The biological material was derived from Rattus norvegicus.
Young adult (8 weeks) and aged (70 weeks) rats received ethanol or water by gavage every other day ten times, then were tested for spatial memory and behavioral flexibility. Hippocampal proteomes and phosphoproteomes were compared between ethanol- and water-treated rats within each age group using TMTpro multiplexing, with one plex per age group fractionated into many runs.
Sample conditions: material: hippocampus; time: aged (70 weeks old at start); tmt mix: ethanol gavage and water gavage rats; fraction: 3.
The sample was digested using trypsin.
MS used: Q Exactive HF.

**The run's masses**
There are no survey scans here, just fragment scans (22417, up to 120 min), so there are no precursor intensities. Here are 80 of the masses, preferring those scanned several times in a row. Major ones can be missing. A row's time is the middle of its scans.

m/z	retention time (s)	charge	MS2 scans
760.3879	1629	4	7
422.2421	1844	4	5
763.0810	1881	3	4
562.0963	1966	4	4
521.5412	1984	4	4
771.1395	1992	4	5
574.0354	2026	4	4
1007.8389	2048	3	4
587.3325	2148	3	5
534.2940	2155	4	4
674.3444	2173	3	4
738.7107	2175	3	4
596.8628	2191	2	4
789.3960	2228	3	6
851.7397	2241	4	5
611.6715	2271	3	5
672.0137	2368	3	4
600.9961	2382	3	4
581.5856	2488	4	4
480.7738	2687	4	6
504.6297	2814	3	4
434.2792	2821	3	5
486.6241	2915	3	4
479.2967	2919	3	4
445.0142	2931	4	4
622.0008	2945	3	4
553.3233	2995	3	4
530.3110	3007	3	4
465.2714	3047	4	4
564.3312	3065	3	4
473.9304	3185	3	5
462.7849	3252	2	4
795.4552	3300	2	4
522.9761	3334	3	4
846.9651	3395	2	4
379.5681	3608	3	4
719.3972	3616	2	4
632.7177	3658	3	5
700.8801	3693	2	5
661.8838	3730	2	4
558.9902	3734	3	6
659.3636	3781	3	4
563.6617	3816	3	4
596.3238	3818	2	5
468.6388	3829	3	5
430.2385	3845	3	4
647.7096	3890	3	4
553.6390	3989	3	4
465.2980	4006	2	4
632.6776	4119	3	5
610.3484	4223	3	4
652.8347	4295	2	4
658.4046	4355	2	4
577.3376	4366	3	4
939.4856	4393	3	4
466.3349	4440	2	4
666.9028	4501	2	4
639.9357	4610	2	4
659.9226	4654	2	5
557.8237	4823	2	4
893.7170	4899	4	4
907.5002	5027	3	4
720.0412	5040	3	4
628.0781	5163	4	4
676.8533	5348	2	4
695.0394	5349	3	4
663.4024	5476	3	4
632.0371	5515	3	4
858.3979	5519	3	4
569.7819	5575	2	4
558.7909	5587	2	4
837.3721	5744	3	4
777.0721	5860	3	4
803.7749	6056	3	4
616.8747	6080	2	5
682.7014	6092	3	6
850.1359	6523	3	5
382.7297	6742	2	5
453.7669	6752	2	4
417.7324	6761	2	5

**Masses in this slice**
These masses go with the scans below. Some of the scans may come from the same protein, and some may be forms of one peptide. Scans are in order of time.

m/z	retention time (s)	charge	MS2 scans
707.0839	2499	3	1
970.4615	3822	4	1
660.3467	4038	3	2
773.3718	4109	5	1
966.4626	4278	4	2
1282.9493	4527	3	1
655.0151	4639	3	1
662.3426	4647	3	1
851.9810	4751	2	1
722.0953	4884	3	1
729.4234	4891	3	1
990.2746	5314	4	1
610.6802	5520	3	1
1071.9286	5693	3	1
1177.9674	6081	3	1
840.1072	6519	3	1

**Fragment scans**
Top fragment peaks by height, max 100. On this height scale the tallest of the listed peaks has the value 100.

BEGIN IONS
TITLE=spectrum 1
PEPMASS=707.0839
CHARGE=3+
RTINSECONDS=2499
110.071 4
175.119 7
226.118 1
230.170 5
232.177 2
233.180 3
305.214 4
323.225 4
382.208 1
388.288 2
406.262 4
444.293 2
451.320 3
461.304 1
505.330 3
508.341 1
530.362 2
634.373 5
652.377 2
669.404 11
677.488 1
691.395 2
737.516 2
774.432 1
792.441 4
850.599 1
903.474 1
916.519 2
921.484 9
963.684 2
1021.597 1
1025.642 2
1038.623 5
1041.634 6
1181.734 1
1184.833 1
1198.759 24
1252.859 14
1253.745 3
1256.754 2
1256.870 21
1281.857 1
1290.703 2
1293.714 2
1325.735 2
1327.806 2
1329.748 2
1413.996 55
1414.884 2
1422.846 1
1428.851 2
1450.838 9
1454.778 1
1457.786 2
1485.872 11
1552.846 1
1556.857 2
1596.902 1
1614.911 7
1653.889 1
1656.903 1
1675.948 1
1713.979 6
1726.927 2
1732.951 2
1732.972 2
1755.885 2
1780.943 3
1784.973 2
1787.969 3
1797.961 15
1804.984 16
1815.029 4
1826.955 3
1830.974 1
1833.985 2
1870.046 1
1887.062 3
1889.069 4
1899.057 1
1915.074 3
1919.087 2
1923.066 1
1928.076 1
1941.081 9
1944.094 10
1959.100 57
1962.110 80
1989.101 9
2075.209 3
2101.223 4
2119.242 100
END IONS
Candidate peptides:
  [+304.2071]-TVEGTEPK[+304.2071]PQGVIR	0.99
Source protein: Ankyrin 2 (Ank2, F1M5N3)
Peak annotations: 175.119 y1 +R; 444.293 y4 +GVI; 669.404 y6 +PQ; 1198.759 y8 +PK[+304.2071]; 1327.806 y9 +E; 1428.851 y10 +T; 1485.872 y11 +G; 1614.911 y12 +E; 1713.979 y13 +V; 406.262 b1 +[+304.2071]-T; 505.330 b2 +V; 634.373 b3 +E; 691.395 b4 +G; 792.441 b5 +T; 921.484 b6 +E; 1450.838 b8 +PK[+304.2071]; 1675.948 b10 +PQ; 1732.972 b11 +G; 916.519 b12^2 +V; 652.377 y6-NH3; 1181.734 y8-NH3; 1596.902 y12-H2O; 774.432 b5-H2O; 903.474 b6-H2O; 1815.029 b12-NH3; 1422.846 a8; 2119.242 precursor; 305.214 tag ion

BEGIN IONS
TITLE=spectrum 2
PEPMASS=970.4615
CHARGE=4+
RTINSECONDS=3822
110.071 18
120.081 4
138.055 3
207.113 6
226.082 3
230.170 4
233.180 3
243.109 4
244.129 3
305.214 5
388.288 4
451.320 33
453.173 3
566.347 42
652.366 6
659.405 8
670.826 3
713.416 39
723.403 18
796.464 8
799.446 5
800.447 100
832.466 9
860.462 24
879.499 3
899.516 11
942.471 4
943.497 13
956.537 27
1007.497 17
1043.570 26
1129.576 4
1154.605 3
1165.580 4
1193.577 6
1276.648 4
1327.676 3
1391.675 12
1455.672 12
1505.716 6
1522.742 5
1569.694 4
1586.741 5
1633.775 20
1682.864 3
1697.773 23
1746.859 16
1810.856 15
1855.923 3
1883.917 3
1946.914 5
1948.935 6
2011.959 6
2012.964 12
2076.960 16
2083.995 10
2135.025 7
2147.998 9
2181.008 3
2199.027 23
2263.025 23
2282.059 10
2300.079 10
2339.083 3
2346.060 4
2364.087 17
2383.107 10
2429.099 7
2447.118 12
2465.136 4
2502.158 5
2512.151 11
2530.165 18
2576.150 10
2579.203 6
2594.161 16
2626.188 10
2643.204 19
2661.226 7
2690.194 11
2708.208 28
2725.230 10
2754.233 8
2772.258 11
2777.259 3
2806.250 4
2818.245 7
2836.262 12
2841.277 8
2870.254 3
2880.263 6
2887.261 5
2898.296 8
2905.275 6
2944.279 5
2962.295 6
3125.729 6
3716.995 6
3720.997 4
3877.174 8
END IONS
Candidate peptides:
  [+304.2071]-M[+15.9949]TVAHM[+15.9949]WFDNQIHEADTTENQSGVSFDK[+304.2071]	0.99
Source protein: Sodium/potassium-transporting ATPase subunit alpha-1 (Atp1a1, P06685)
Peak annotations: 451.320 y1 +K[+304.2071]; 566.347 y2 +D; 713.416 y3 +F; 800.447 y4 +S; 899.516 y5 +V; 956.537 y6 +G; 1043.570 y7 +S; 652.366 b3 +[+304.2071]-M[+15.9949]TV; 723.403 b4 +A; 860.462 b5 +H; 1007.497 b6 +M[+15.9949]; 1193.577 b7 +W; 670.826 b8^2 +F; 1455.672 b9 +D; 1697.773 b11 +NQ; 1810.856 b12 +I; 2076.960 b14 +HE; 2147.998 b15 +A; 2263.025 b16 +D; 2364.087 b17 +T; 2465.136 b18 +T; 2594.161 b19 +E; 2708.208 b20 +N; 2836.262 b21 +Q; 1154.605 y8-NH3; 659.405 b4-CH4SO; 796.464 b5-CH4SO; 943.497 b6-CH4SO; 1129.576 b7-CH4SO; 1276.648 b8-CH4SO; 1391.675 b9-CH4SO; 1505.716 b10-CH4SO; 1633.775 b11-CH4SO; 1746.859 b12-CH4SO; 1883.917 b13-CH4SO; 2012.964 b14-CH4SO; 2083.995 b15-CH4SO; 2199.027 b16-CH4SO; 2300.079 b17-CH4SO; 2346.060 b17-H2O; 2447.118 b18-H2O; 2530.165 b19-CH4SO; 2576.150 b19-H2O; 2690.194 b20-H2O; 2772.258 b21-CH4SO; 2818.245 b21-H2O; 2905.275 b22-H2O; 2962.295 b23-H2O; 832.466 a5; 1165.580 a7; 243.109 internal-NQ; 244.129 internal-SGV; 453.173 internal-HEAD; 110.071 immonium H; 120.081 immonium F; 305.214 tag ion

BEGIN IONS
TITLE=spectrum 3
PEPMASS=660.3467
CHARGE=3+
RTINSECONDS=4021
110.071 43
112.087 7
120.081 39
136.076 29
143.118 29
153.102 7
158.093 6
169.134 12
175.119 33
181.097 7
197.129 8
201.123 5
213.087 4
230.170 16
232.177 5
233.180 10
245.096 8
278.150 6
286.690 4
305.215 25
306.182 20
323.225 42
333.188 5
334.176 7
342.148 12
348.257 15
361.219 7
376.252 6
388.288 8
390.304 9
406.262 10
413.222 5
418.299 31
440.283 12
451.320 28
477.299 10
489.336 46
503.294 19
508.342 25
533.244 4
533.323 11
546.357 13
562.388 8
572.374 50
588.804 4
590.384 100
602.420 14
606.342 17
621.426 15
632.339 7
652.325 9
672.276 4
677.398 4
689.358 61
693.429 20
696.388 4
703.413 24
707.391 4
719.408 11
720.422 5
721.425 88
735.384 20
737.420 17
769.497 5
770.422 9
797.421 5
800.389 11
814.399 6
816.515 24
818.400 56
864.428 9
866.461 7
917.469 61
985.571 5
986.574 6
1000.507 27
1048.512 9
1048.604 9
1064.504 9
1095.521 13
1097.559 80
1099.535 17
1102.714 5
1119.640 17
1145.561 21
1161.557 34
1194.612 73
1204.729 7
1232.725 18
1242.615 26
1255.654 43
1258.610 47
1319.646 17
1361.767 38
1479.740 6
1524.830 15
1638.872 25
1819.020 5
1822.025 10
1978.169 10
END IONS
Candidate peptides:
  [+304.2071]-LATMPPM[+15.9949]VEGEGLASR	0.90
  [+304.2071]-LATM[+15.9949]PPMVEGEGLASR	0.05
These differ only in where the modification sits.
Source protein: Ankyrin 2 (Ank2, F1M5N3)
Peak annotations (best match): 175.119 y1 +R; 333.188 y3 +AS; 503.294 y5 +GL; 632.339 y6 +E; 689.358 y7 +G; 818.400 y8 +E; 917.469 y9 +V; 1064.504 y10 +M[+15.9949]; 1161.557 y11 +P; 1258.610 y12 +P; 418.299 b1 +[+304.2071]-L; 489.336 b2 +A; 590.384 b3 +T; 721.425 b4 +M; 158.093 y1-NH3; 800.389 y8-H2O; 1000.507 y10-CH4SO; 1097.559 y11-CH4SO; 1194.612 y12-CH4SO; 572.374 b3-H2O; 703.413 b4-H2O; 390.304 a1; 562.388 a3; 693.429 a4; 342.148 internal-PPM[+15.9949]; 112.087 immonium R-NH3; 305.215 tag ion

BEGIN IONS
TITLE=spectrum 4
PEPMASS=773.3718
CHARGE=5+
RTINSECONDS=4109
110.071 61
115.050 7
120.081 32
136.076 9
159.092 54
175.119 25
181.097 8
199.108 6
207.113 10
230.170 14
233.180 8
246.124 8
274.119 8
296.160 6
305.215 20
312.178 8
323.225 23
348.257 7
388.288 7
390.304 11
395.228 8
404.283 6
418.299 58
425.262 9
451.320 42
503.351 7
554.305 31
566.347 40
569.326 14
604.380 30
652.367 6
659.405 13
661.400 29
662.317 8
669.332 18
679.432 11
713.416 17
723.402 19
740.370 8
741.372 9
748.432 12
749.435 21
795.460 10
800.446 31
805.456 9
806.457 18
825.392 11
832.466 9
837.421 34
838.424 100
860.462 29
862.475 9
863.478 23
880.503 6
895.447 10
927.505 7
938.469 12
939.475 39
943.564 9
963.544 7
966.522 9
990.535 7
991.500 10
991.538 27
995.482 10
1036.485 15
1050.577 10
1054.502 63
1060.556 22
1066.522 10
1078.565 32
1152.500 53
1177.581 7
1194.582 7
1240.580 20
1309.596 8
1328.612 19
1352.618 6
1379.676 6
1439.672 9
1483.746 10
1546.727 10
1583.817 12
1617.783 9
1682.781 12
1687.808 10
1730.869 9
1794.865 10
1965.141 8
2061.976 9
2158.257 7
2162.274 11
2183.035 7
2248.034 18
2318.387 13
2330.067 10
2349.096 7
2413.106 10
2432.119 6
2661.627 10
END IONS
Against scan 2, this peptide measures about 15.99 Da lighter. Recurring here: scan 2's b3, b4, b5, y1, y2, y3 and y4. Shifted by that mass: that scan's b6 to 991.500, b7 to 1177.581, b9 to 1439.672, b12 to 1794.865.
Candidate peptides:
  [+304.2071]-M[+15.9949]TVAHMWFDNQIHEADTTENQSGVSFDK[+304.2071]	0.90
Source protein: Sodium/potassium-transporting ATPase subunit alpha-1 (Atp1a1, P06685)
Peak annotations: 451.320 y1 +K[+304.2071]; 566.347 y2 +D; 713.416 y3 +F; 800.446 y4 +S; 652.367 b3 +[+304.2071]-M[+15.9949]TV; 723.402 b4 +A; 860.462 b5 +H; 991.500 b6 +M; 1177.581 b7 +W; 1439.672 b9 +FD; 1794.865 b12 +NQI; 659.405 b4-CH4SO; 927.505 b6-CH4SO; 1617.783 b11-CH4SO; 1730.869 b12-CH4SO; 2183.035 b16-CH4SO; 2330.067 b17-H2O; 2432.119 b18-NH3; 832.466 a5; 110.071 immonium H; 120.081 immonium F; 159.092 immonium W; 305.215 tag ion
Likely interfering peptide: [+304.2071]-LWGSGGQSWDTPADELHR, 3+, precursor 772.72. Ions: 175.119 y1; 312.178 y2; 425.262 y3; 554.305 y4; 604.380 b2; 661.400 b3; 669.332 y5; 740.370 y6; 748.432 b4; 805.456 b5; 837.421 y7; 862.475 b6; 938.469 y8; 990.535 b7

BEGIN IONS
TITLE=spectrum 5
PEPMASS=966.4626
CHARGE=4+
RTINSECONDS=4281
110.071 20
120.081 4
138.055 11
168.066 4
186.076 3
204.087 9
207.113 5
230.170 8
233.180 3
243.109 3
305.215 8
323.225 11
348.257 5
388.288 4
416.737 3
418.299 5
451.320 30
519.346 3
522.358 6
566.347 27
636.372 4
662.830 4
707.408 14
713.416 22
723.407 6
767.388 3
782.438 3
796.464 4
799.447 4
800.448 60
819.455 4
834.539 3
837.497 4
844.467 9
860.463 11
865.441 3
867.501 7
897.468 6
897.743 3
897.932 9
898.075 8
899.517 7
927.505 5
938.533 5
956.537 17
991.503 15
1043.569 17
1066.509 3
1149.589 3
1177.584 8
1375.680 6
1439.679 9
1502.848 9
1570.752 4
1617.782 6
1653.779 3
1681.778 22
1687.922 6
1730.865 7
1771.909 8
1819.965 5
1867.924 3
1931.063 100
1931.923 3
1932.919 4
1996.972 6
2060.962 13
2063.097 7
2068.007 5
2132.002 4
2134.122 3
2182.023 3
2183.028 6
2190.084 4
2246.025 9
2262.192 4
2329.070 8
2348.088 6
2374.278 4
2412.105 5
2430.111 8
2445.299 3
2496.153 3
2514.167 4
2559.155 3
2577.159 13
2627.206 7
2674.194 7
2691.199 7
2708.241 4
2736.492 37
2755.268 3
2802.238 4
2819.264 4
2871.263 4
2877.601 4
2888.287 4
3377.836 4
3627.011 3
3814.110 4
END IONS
The same neutral mass as scan 4, at another charge, but 3 min later. A modification may sit on another residue here, which would move the fragments between the two sites. Recurring here: scan 4's b6, b7, b9, y1, y2, y3 and y4.
Candidate peptides:
  [+304.2071]-MTVAHM[+15.9949]WFDNQIHEADTTENQSGVSFDK[+304.2071]	0.98
Source protein: Sodium/potassium-transporting ATPase subunit alpha-1 (Atp1a1, P06685)
Peak annotations: 451.320 y1 +K[+304.2071]; 566.347 y2 +D; 713.416 y3 +F; 800.448 y4 +S; 899.517 y5 +V; 956.537 y6 +G; 1043.569 y7 +S; 636.372 b3 +[+304.2071]-MTV; 707.408 b4 +A; 844.467 b5 +H; 991.503 b6 +M[+15.9949]; 1177.584 b7 +W; 662.830 b8^2 +F; 1439.679 b9 +D; 1681.778 b11 +NQ; 897.932 b12^2 +I; 1931.923 b13 +H; 2060.962 b14 +E; 2132.002 b15 +A; 1066.509 b15^2; 2348.088 b17 +DT; 898.075 b20^3 +TEN; 782.438 y4-H2O; 938.533 y6-H2O; 927.505 b6-CH4SO; 1375.680 b9-CH4SO; 1617.782 b11-CH4SO; 1730.865 b12-CH4SO; 1867.924 b13-CH4SO; 1996.972 b14-CH4SO; 2068.007 b15-CH4SO; 2183.028 b16-CH4SO; 2514.167 b19-CH4SO; 2674.194 b20-H2O; 2802.238 b21-H2O; 1149.589 a7; 1653.779 a11; 243.109 internal-NQ; 110.071 immonium H; 120.081 immonium F; 305.215 tag ion; 1932.919 b13 iso1

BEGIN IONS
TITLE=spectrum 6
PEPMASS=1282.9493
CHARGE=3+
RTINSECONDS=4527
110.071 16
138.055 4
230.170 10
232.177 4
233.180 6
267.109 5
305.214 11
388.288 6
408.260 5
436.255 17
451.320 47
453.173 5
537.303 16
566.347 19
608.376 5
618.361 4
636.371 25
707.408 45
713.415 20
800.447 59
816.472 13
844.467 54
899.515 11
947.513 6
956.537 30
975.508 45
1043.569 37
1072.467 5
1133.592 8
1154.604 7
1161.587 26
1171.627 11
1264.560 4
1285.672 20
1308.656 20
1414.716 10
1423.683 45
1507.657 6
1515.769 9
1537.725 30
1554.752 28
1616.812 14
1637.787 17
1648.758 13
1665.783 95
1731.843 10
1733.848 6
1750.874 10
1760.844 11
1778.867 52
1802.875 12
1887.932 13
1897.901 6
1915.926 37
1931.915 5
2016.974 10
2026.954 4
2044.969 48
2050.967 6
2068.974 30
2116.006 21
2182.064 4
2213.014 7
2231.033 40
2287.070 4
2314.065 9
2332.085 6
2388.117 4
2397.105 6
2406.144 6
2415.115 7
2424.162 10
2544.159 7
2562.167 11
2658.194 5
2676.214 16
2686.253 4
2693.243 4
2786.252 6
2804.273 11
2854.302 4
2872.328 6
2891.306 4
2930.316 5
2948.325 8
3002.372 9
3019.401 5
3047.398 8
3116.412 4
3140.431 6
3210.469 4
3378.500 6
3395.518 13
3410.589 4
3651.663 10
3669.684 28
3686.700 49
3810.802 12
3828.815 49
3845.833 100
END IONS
Relative to scan 5, the neutral mass is about 16.00 Da lighter. Recurring here: scan 5's b5, y1, y2, y3, y4, y5, y6 and y7. Moved by the same mass: that scan's b6 to 975.508, b7 to 1161.587, b9 to 1423.683, b11 to 1665.783, b13 to 1915.926.
Candidate peptides:
  [+304.2071]-MTVAHMWFDNQIHEADTTENQSGVSFDK[+304.2071]	0.99
Source protein: Sodium/potassium-transporting ATPase subunit alpha-1 (Atp1a1, P06685)
Peak annotations: 451.320 y1 +K[+304.2071]; 566.347 y2 +D; 713.415 y3 +F; 800.447 y4 +S; 899.515 y5 +V; 956.537 y6 +G; 1043.569 y7 +S; 1171.627 y8 +Q; 1285.672 y9 +N; 1414.716 y10 +E; 1515.769 y11 +T; 1616.812 y12 +T; 1731.843 y13 +D; 1802.875 y14 +A; 1931.915 y15 +E; 2068.974 y16 +H; 2182.064 y17 +I; 2424.162 y19 +NQ; 2686.253 y21 +FD; 2872.328 y22 +W; 3140.431 y24 +HM; 436.255 b1 +[+304.2071]-M; 537.303 b2 +T; 636.371 b3 +V; 707.408 b4 +A; 844.467 b5 +H; 975.508 b6 +M; 1161.587 b7 +W; 1308.656 b8 +F; 1423.683 b9 +D; 1537.725 b10 +N; 1665.783 b11 +Q; 1778.867 b12 +I; 1915.926 b13 +H; 2044.969 b14 +E; 2116.006 b15 +A; 2231.033 b16 +D; 2332.085 b17 +T; 2562.167 b19 +TE; 2676.214 b20 +N; 2804.273 b21 +Q; 2891.306 b22 +S; 2948.325 b23 +G; 3047.398 b24 +V; 1154.604 y8-NH3; 2050.967 y16-H2O; 2406.144 y19-H2O; 2854.302 y22-H2O; 618.361 b3-H2O; 1648.758 b11-NH3; 1760.844 b12-H2O; 1897.901 b13-H2O; 2026.954 b14-H2O; 2213.014 b16-H2O; 2314.065 b17-H2O; 2415.115 b18-H2O; 2544.159 b19-H2O; 2658.194 b20-H2O; 2786.252 b21-H2O; 2930.316 b23-H2O; 3116.412 b25-H2O; 3378.500 b27-H2O; 408.260 a1; 608.376 a3; 816.472 a5; 947.513 a6; 1133.592 a7; 1637.787 a11; 1750.874 a12; 1887.932 a13; 2016.974 a14; 3019.401 a24; 267.109 internal-HE; 453.173 internal-HEAD; 110.071 immonium H; 305.214 tag ion

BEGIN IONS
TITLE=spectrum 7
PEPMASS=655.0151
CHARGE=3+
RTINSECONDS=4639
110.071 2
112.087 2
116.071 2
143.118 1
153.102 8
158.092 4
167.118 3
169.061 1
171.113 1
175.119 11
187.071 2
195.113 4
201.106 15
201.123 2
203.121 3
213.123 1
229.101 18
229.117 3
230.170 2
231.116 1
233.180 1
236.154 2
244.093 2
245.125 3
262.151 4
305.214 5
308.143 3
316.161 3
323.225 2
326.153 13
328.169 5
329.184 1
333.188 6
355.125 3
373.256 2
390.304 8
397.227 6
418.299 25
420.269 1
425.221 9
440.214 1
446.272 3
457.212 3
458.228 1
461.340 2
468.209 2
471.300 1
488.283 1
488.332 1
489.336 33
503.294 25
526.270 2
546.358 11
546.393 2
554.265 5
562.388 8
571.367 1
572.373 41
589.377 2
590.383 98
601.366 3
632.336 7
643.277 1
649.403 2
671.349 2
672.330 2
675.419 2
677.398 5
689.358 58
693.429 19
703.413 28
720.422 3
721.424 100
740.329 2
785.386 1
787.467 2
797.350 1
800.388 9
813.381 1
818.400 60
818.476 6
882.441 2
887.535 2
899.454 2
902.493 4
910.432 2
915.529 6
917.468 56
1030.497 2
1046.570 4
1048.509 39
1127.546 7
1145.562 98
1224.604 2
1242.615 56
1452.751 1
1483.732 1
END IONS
Compared with scan 3, the neutral mass is about 15.99 Da lighter. The peaks in common include scan 3's b4, y1, y3, y5, y6, y7, y8 and y9. Moved by the same mass: that scan's y10 to 1048.509, y11 to 1145.562, y12 to 1242.615.
Candidate peptides:
  [+304.2071]-LATMPPMVEGEGLASR	0.99
Source protein: Ankyrin 2 (Ank2, F1M5N3)
Peak annotations: 175.119 y1 +R; 262.151 y2 +S; 333.188 y3 +A; 446.272 y4 +L; 503.294 y5 +G; 632.336 y6 +E; 689.358 y7 +G; 818.400 y8 +E; 917.468 y9 +V; 1048.509 y10 +M; 1145.562 y11 +P; 1242.615 y12 +P; 418.299 b1 +[+304.2071]-L; 489.336 b2 +A; 590.383 b3 +T; 721.424 b4 +M; 818.476 b5 +P; 915.529 b6 +P; 1046.570 b7 +M; 158.092 y1-NH3; 245.125 y2-NH3; 316.161 y3-NH3; 671.349 y7-H2O; 672.330 y7-NH3; 800.388 y8-H2O; 899.454 y9-H2O; 1030.497 y10-H2O; 1127.546 y11-H2O; 1224.604 y12-H2O; 572.373 b3-H2O; 703.413 b4-H2O; 390.304 a1; 461.340 a2; 562.388 a3; 693.429 a4; 887.535 a6; 143.118 internal-GL-CO; 167.118 internal-PP-CO; 169.061 internal-EG-H2O; 171.113 internal-GL; 187.071 internal-EG; 195.113 internal-PP; 201.106 internal-MP-CO; 201.123 internal-VE-CO; 203.121 internal-MV-CO; 229.101 internal-MP; 229.117 internal-VE; 231.116 internal-MV; 244.093 internal-GEG; 326.153 internal-MPP; 328.169 internal-PMV; 329.184 internal-GLAS; 425.221 internal-PPMV; 457.212 internal-PMVE; 554.265 internal-PPMVE; 643.277 internal-PMVEGE; 112.087 immonium R-NH3; 305.214 tag ion

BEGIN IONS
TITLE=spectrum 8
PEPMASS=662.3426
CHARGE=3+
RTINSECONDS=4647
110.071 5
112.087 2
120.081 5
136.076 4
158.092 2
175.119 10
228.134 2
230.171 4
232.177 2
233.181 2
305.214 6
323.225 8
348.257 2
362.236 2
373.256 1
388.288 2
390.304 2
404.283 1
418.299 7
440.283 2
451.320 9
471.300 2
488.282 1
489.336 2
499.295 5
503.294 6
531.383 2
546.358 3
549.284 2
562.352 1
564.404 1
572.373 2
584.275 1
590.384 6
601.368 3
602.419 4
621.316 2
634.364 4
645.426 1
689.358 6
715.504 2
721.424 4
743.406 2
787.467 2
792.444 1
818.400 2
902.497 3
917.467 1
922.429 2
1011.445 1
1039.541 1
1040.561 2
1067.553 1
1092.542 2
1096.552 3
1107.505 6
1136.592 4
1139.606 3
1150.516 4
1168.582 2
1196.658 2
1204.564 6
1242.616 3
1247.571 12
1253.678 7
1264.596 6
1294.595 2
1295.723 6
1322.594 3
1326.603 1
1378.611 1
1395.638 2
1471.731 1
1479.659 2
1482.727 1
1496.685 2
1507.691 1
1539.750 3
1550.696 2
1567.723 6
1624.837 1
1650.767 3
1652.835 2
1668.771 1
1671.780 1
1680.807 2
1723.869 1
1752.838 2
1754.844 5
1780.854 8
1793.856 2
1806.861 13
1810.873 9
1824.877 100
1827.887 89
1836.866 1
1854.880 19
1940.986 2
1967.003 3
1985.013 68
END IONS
Candidate peptides: unknown

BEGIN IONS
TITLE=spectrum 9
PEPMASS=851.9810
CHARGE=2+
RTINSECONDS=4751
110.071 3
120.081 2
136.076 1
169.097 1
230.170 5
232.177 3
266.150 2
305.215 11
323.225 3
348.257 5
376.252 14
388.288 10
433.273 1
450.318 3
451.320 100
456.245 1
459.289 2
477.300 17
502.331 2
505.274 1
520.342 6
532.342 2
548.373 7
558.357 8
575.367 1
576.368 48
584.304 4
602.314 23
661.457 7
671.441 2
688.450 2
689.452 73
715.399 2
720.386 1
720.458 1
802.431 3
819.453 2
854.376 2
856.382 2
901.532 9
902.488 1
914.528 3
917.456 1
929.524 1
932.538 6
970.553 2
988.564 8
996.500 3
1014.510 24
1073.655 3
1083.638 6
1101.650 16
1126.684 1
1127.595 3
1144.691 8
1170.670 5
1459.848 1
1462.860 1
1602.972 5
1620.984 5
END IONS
Candidate peptides:
  [+304.2071]-ATVIPDSLC[+47.9847]K[+304.2071]	0.90
Source protein: Ankyrin 2 (Ank2, F1M5N3)
Peak annotations: 451.320 y1 +K[+304.2071]; 602.314 y2 +C[+47.9847]; 715.399 y3 +L; 802.431 y4 +S; 917.456 y5 +D; 1014.510 y6 +P; 1127.595 y7 +I; 376.252 b1 +[+304.2071]-A; 477.300 b2 +T; 576.368 b3 +V; 689.452 b4 +I; 901.532 b6 +PD; 988.564 b7 +S; 1101.650 b8 +L; 584.304 y2-H2O; 996.500 y6-H2O; 459.289 b2-H2O; 558.357 b3-H2O; 671.441 b4-H2O; 970.553 b7-H2O; 1083.638 b8-H2O; 348.257 a1; 548.373 a3; 661.457 a4; 1073.655 a8; 305.215 tag ion

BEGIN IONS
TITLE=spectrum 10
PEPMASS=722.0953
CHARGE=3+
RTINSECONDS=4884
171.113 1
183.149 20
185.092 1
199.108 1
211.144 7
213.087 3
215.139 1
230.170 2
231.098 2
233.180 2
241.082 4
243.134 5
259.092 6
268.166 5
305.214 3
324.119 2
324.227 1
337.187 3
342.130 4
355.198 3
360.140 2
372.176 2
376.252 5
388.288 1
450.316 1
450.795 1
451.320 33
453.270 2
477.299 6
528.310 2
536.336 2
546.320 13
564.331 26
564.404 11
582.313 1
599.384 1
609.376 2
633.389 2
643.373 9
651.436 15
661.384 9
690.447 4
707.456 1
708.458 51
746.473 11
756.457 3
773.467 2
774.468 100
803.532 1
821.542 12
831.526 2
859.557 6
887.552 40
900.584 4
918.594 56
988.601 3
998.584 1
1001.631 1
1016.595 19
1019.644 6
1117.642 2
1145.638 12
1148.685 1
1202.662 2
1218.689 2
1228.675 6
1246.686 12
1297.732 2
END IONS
Candidate peptides:
  [+304.2071]-ATSPLIEETPIGSIK[+304.2071]	0.99
Source protein: Ankyrin 2 (Ank2, F1M5N3)
Peak annotations: 451.320 y1 +K[+304.2071]; 564.404 y2 +I; 651.436 y3 +S; 708.458 y4 +G; 821.542 y5 +I; 918.594 y6 +P; 1019.644 y7 +T; 1148.685 y8 +E; 376.252 b1 +[+304.2071]-A; 477.299 b2 +T; 564.331 b3 +S; 661.384 b4 +P; 774.468 b5 +L; 887.552 b6 +I; 1016.595 b7 +E; 1145.638 b8 +E; 1246.686 b9 +T; 690.447 y4-H2O; 803.532 y5-H2O; 900.584 y6-H2O; 450.795 y6-H2O^2; 1001.631 y7-H2O; 546.320 b3-H2O; 643.373 b4-H2O; 756.457 b5-H2O; 998.584 b7-H2O; 1228.675 b9-H2O; 536.336 a3; 633.389 a4; 746.473 a5; 859.557 a6; 988.601 a7; 1117.642 a8; 1218.689 a9; 171.113 internal-IG; 183.149 internal-PL-CO; 185.092 internal-SP; 199.108 internal-TP; 211.144 internal-PL; 213.087 internal-ET-H2O; 215.139 internal-IE-CO; 231.098 internal-ET; 241.082 internal-EE-H2O; 243.134 internal-IE; 259.092 internal-EE; 268.166 internal-PIG; 324.227 internal-PLI; 342.130 internal-EET-H2O; 355.198 internal-PIGS; 360.140 internal-EET; 372.176 internal-IEE; 453.270 internal-PLIE; 582.313 internal-PLIEE; 305.214 tag ion

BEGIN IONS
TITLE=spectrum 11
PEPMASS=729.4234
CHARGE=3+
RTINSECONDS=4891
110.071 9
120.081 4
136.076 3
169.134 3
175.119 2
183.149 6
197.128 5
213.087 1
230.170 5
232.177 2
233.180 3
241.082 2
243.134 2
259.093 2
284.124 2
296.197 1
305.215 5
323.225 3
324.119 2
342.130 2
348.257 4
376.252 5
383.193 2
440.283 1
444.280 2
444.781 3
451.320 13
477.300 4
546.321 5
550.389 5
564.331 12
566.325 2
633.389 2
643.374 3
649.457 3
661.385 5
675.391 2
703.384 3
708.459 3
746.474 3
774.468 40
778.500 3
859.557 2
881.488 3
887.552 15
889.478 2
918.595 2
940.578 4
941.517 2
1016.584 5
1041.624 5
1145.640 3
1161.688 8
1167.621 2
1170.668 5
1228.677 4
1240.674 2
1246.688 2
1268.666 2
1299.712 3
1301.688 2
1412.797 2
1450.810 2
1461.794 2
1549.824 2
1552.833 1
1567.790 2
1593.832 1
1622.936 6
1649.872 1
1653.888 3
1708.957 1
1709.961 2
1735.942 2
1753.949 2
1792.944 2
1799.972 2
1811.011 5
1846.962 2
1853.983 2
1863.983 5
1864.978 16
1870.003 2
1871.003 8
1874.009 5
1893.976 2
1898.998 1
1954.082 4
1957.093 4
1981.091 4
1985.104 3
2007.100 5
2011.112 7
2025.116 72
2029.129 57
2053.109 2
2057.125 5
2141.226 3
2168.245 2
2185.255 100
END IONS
Relative to scan 10, this peptide measures about 21.98 Da heavier. The peaks in common include scan 10's b2, b3, b4, b5, b6, y1, y4 and y6. Moved by the same mass: that scan's b8 to 1167.621, b9 to 1268.666, y8 to 1170.668.
Candidate peptides:
  [+304.2071]-ATSPLIEETPIGSIK[+304.2071] with a sodium ion in place of a proton (+21.982 Da); the site is not settled	0.90
Source protein: Ankyrin 2 (Ank2, F1M5N3)
Peak annotations: 451.320 y1 +K[+304.2071]; 708.459 y4 +GSI; 918.595 y6 +PI; 1170.668 y8 +E[+21.9819]T; 1299.712 y9 +E; 1412.797 y10 +I; 1622.936 y12 +PL; 1709.961 y13 +S; 1811.011 y14 +T; 376.252 b1 +[+304.2071]-A; 477.300 b2 +T; 564.331 b3 +S; 661.385 b4 +P; 774.468 b5 +L; 887.552 b6 +I; 1167.621 b8 +EE[+21.9819]; 1268.666 b9 +T; 1735.942 b14; 546.321 b3-H2O; 643.374 b4-H2O; 348.257 a1; 633.389 a4; 746.474 a5; 859.557 a6; 1240.674 a9; 305.215 tag ion

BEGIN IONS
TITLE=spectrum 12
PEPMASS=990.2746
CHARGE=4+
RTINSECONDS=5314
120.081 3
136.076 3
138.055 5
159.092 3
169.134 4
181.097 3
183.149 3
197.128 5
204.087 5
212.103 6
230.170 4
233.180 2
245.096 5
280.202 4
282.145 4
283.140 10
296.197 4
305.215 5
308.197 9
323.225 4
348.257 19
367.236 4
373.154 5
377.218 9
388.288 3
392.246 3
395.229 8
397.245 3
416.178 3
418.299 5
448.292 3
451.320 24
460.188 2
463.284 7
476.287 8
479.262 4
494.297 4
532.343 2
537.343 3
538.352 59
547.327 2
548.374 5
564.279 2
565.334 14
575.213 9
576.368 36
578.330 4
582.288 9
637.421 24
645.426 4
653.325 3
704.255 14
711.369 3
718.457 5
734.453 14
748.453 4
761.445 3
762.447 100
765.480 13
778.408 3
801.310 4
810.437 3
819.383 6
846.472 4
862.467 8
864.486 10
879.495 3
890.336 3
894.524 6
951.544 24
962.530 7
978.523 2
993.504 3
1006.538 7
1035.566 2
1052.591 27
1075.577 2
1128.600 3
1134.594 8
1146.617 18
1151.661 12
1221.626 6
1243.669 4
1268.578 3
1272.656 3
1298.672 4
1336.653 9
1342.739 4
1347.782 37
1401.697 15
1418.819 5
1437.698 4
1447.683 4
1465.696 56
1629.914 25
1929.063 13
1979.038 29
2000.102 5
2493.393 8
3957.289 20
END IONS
Candidate peptides:
  [+304.2071]-SALWPM[+15.9949]QSDEPPLSVAPTTPNAPVVTGEQVSK[+304.2071]	0.99
Source protein: Ankyrin 2 (Ank2, F1M5N3)
Peak annotations: 451.320 y1 +K[+304.2071]; 538.352 y2 +S; 637.421 y3 +V; 765.480 y4 +Q; 894.524 y5 +E; 951.544 y6 +G; 1052.591 y7 +T; 1151.661 y8 +V; 1347.782 y10 +PV; 1418.819 y11 +A; 1629.914 y13 +PN; 1929.063 y16 +PTT; 2000.102 y17 +A; 2493.393 y22; 392.246 b1 +[+304.2071]-S; 463.284 b2 +A; 576.368 b3 +L; 762.447 b4 +W; 1006.538 b6 +PM[+15.9949]; 1134.594 b7 +Q; 1221.626 b8 +S; 1336.653 b9 +D; 1465.696 b10 +E; 748.453 y4-NH3; 1035.566 y7-NH3; 1272.656 b9-CH4SO; 1401.697 b10-CH4SO; 1447.683 b10-H2O; 548.374 a3; 734.453 a4; 1437.698 a10; 169.134 internal-PV-CO; 197.128 internal-PV; 212.103 internal-PN; 245.096 internal-PM[+15.9949]; 283.140 internal-PNA; 296.197 internal-PVV; 308.197 internal-PPL; 367.236 internal-APVV; 373.154 internal-PM[+15.9949]Q; 395.229 internal-PPLS; 397.245 internal-PLSV; 416.178 internal-TGEQ; 460.188 internal-PM[+15.9949]QS; 479.262 internal-PNAPV; 494.297 internal-PPLSV; 565.334 internal-PPLSVA; 575.213 internal-PM[+15.9949]QSD; 578.330 internal-PNAPVV; 582.288 internal-PTTPNA; 704.255 internal-PM[+15.9949]QSDE; 159.092 immonium W; 305.215 tag ion

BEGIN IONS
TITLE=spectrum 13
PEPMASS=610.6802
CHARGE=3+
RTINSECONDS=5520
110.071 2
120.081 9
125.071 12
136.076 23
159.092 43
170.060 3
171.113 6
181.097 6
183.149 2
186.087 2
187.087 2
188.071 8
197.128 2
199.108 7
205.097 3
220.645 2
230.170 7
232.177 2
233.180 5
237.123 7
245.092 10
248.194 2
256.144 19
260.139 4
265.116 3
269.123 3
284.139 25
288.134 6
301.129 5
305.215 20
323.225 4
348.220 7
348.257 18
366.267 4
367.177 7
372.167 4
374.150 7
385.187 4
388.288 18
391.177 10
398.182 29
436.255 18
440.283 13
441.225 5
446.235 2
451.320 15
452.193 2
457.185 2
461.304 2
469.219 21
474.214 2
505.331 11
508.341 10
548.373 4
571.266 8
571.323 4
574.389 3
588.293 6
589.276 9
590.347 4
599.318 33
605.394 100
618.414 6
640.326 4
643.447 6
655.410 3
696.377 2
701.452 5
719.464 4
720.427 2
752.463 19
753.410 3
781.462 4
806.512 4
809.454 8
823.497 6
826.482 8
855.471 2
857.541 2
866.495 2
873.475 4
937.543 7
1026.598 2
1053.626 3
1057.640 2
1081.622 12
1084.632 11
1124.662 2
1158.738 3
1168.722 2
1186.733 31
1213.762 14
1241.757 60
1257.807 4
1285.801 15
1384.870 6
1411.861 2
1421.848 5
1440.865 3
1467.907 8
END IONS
Candidate peptides:
  [+304.2071]-MYPLK[+304.2071]PTWW	0.99
Source protein: Sodium/potassium-transporting ATPase subunit alpha-1 (Atp1a1, P06685)
Peak annotations: 205.097 y1 +W; 391.177 y2 +W; 589.276 y4 +PT; 436.255 b1 +[+304.2071]-M; 599.318 b2 +Y; 696.377 b3 +P; 809.454 b4 +L; 1241.757 b5 +K[+304.2071]; 720.427 b7^2 +PT; 187.087 y1-H2O; 474.214 y3-H2O; 571.266 y4-H2O; 1421.848 b7-H2O; 571.323 a2; 781.462 a4; 1213.762 a5; 367.177 internal-PTW-H2O; 385.187 internal-PTW; 643.447 internal-PLK[+304.2071]; 806.512 internal-YPLK[+304.2071]; 136.076 immonium Y; 159.092 immonium W; 305.215 tag ion

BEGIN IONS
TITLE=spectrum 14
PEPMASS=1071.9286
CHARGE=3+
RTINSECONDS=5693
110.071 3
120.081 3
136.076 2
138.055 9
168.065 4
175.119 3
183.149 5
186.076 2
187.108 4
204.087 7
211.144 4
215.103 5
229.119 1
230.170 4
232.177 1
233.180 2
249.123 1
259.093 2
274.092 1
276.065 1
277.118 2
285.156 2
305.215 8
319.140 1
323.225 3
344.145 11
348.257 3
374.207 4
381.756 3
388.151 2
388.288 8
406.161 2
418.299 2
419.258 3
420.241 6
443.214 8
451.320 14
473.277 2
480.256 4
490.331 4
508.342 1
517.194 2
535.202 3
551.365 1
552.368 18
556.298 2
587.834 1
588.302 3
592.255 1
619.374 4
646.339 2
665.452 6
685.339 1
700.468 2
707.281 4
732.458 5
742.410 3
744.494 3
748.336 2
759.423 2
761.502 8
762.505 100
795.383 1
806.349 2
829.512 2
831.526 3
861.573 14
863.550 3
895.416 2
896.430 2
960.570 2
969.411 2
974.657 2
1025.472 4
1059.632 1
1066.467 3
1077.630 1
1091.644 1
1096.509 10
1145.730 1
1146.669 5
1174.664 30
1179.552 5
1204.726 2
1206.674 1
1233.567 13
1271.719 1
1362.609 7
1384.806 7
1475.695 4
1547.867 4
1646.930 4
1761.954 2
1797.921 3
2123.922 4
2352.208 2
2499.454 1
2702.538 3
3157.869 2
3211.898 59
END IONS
Candidate peptides:
  DVEVLEGK[+304.2071]PIYVDC[+57.0215]FGNLVPLTK[+304.2071]	0.99
Source protein: Ankyrin 2 (Ank2, F1M5N3)
Peak annotations: 451.320 y1 +K[+304.2071]; 552.368 y2 +T; 665.452 y3 +L; 762.505 y4 +P; 381.756 y4^2; 861.573 y5 +V; 974.657 y6 +L; 1145.730 y8 +GN; 215.103 b2 +DV; 344.145 b3 +E; 443.214 b4 +V; 556.298 b5 +L; 685.339 b6 +E; 1174.664 b8 +GK[+304.2071]; 587.834 b8^2; 1271.719 b9 +P; 1384.806 b10 +I; 1547.867 b11 +Y; 1646.930 b12 +V; 1761.954 b13 +D; 744.494 y4-H2O; 187.108 a2; 1146.669 a8; 183.149 internal-PI-CO; 211.144 internal-PI; 229.119 internal-VE; 276.065 internal-DC[+57.0215]; 285.156 internal-GNL; 319.140 internal-FGN; 374.207 internal-PIY; 473.277 internal-PIYV; 490.331 internal-GK[+304.2071]; 588.302 internal-PIYVD; 619.374 internal-EGK[+304.2071]; 700.468 internal-GK[+304.2071]PI; 732.458 internal-LEGK[+304.2071]; 748.336 internal-PIYVDC[+57.0215]; 120.081 immonium F; 136.076 immonium Y; 305.215 tag ion

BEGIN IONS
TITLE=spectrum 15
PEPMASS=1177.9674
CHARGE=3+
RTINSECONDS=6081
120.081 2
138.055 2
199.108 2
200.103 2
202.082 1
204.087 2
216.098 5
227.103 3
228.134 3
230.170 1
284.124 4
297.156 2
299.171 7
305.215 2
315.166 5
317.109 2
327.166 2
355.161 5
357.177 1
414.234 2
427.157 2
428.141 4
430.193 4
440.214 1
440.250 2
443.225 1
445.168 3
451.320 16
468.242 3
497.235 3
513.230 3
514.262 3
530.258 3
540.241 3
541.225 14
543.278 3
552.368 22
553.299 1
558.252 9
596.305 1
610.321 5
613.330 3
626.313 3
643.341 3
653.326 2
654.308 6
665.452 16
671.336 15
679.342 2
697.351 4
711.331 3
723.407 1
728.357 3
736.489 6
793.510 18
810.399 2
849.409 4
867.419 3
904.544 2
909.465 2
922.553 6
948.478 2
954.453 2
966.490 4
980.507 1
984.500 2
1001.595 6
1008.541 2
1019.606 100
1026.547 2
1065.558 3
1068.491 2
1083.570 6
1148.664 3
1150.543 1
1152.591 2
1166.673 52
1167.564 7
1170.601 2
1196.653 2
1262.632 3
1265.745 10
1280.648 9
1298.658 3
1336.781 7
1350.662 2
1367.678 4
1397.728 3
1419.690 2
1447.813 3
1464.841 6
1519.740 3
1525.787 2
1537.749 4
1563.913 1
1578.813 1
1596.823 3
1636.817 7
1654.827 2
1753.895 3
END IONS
Candidate peptides:
  QDSNLIGPEGGVLSSTVVSQVQAVFPEGALTK[+304.2071]	0.99
Source protein: Ankyrin 2 (Ank2, F1M5N3)
Peak annotations: 451.320 y1 +K[+304.2071]; 552.368 y2 +T; 665.452 y3 +L; 736.489 y4 +A; 793.510 y5 +G; 922.553 y6 +E; 1019.606 y7 +P; 1166.673 y8 +F; 1265.745 y9 +V; 1336.781 y10 +A; 1464.841 y11 +Q; 1563.913 y12 +V; 445.168 b4; 558.252 b5 +L; 671.336 b6 +I; 728.357 b7 +G; 954.453 b9 +PE; 1068.491 b11 +GG; 1167.564 b12 +V; 1280.648 b13 +L; 1367.678 b14 +S; 1654.827 b17 +STV; 1753.895 b18 +V; 904.544 y6-H2O; 1001.595 y7-H2O; 1148.664 y8-H2O; 1447.813 y11-NH3; 427.157 b4-H2O; 428.141 b4-NH3; 540.241 b5-H2O; 541.225 b5-NH3; 653.326 b6-H2O; 654.308 b6-NH3; 711.331 b7-NH3; 1150.543 b12-NH3; 1262.632 b13-H2O; 1350.662 b14-NH3; 1537.749 b16-H2O; 1636.817 b17-H2O; 216.098 a2; 530.258 a5; 643.341 a6; 199.108 internal-PE-CO; 200.103 internal-QA; 202.082 internal-SN; 227.103 internal-PE; 228.134 internal-NL; 284.124 internal-GPE; 297.156 internal-SNL-H2O; 299.171 internal-VQA; 315.166 internal-SNL; 317.109 internal-DSN; 355.161 internal-PEGA; 414.234 internal-VVSQ; 430.193 internal-DSNL; 440.214 internal-PEGGV; 443.225 internal-SQVQ; 468.242 internal-PEGAL; 553.299 internal-PEGGVL; 120.081 immonium F; 305.215 tag ion

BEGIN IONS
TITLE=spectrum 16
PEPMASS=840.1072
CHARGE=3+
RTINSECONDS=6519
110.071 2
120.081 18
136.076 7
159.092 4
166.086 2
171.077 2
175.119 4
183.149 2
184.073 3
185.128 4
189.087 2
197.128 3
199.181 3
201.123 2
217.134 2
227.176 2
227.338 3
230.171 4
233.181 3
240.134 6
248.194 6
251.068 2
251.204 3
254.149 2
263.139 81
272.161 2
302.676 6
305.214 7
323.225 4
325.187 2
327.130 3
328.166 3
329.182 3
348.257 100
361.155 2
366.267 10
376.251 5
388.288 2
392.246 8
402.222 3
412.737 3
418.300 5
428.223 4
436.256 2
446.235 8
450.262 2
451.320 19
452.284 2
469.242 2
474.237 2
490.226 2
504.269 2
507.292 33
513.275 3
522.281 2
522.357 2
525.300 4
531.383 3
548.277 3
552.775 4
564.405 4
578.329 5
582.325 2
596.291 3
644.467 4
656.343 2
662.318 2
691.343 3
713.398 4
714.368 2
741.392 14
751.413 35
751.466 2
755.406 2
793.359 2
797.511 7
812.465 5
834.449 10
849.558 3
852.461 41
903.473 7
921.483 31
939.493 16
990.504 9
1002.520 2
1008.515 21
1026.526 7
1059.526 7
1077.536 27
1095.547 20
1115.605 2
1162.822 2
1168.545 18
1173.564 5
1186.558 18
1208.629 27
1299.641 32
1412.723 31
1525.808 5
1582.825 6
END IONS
Candidate peptides:
  [+304.2071]-AMPFTSSC[+57.0215]LIIGSLALTGMPF	0.99
Source protein: NADH-ubiquinone oxidoreductase chain 5 (Mt-nd5, P11661)
Peak annotations: 166.086 y1 +F; 263.139 y2 +P; 376.251 b1 +[+304.2071]-A; 507.292 b2 +M; 751.413 b4 +PF; 852.461 b5 +T; 939.493 b6 +S; 1026.526 b7 +S; 1186.558 b8 +C[+57.0215]; 1299.641 b9 +L; 1412.723 b10 +I; 1525.808 b11 +I; 1582.825 b12 +G; 834.449 b5-H2O; 921.483 b6-H2O; 1008.515 b7-H2O; 1168.545 b8-H2O; 348.257 a1; 171.077 internal-TS-H2O; 185.128 internal-LA; 189.087 internal-TS; 199.181 internal-LI-CO; 201.123 internal-SL; 227.176 internal-LI; 254.149 internal-SLA-H2O; 272.161 internal-SLA; 329.182 internal-GSLA; 361.155 internal-SC[+57.0215]L; 474.237 internal-SC[+57.0215]LI; 120.081 immonium F; 305.214 tag ion

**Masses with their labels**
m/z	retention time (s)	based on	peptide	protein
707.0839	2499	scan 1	[+304.2071]-TVEGTEPK[+304.2071]PQGVIR	Ank2
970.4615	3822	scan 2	[+304.2071]-M[+15.9949]TVAHM[+15.9949]WFDNQIHEADTTENQSGVSFDK[+304.2071]	Atp1a1
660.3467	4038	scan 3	[+304.2071]-LATMPPM[+15.9949]VEGEGLASR (site uncertain)	Ank2
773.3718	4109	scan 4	[+304.2071]-M[+15.9949]TVAHMWFDNQIHEADTTENQSGVSFDK[+304.2071]	Atp1a1
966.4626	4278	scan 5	[+304.2071]-MTVAHM[+15.9949]WFDNQIHEADTTENQSGVSFDK[+304.2071]	Atp1a1
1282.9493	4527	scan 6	[+304.2071]-MTVAHMWFDNQIHEADTTENQSGVSFDK[+304.2071]	Atp1a1
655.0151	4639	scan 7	[+304.2071]-LATMPPMVEGEGLASR	Ank2
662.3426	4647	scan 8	not assigned	-
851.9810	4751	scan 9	[+304.2071]-ATVIPDSLC[+47.9847]K[+304.2071]	Ank2
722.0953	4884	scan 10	[+304.2071]-ATSPLIEETPIGSIK[+304.2071]	Ank2
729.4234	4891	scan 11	[+304.2071]-ATSPLIEETPIGSIK[+304.2071], carrying a sodium ion in place of a proton (+21.982 Da) at an undetermined site	Ank2
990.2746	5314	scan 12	[+304.2071]-SALWPM[+15.9949]QSDEPPLSVAPTTPNAPVVTGEQVSK[+304.2071]	Ank2
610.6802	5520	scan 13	[+304.2071]-MYPLK[+304.2071]PTWW	Atp1a1
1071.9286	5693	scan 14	DVEVLEGK[+304.2071]PIYVDC[+57.0215]FGNLVPLTK[+304.2071]	Ank2
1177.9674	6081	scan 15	QDSNLIGPEGGVLSSTVVSQVQAVFPEGALTK[+304.2071]	Ank2
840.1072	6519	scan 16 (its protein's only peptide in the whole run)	[+304.2071]-AMPFTSSC[+57.0215]LIIGSLALTGMPF	Mt-nd5 (rests on one peptide)

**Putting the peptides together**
- Scans 1, 3, 7, 9, 10, 11, 12, 14 and 15: 7 peptides of Ankyrin 2 (Ank2, F1M5N3). These scans cover residues 1010-1025, 1122-1153, 1335-1357, 1716-1730, 2351-2364, 2960-2991 and 3731-3740 of its 4017 residues.
- Scans 2, 4, 5, 6 and 13: 2 peptides of Sodium/potassium-transporting ATPase subunit alpha-1 (Atp1a1, P06685). These scans cover residues 386-413 and 980-988 of its 1023 residues.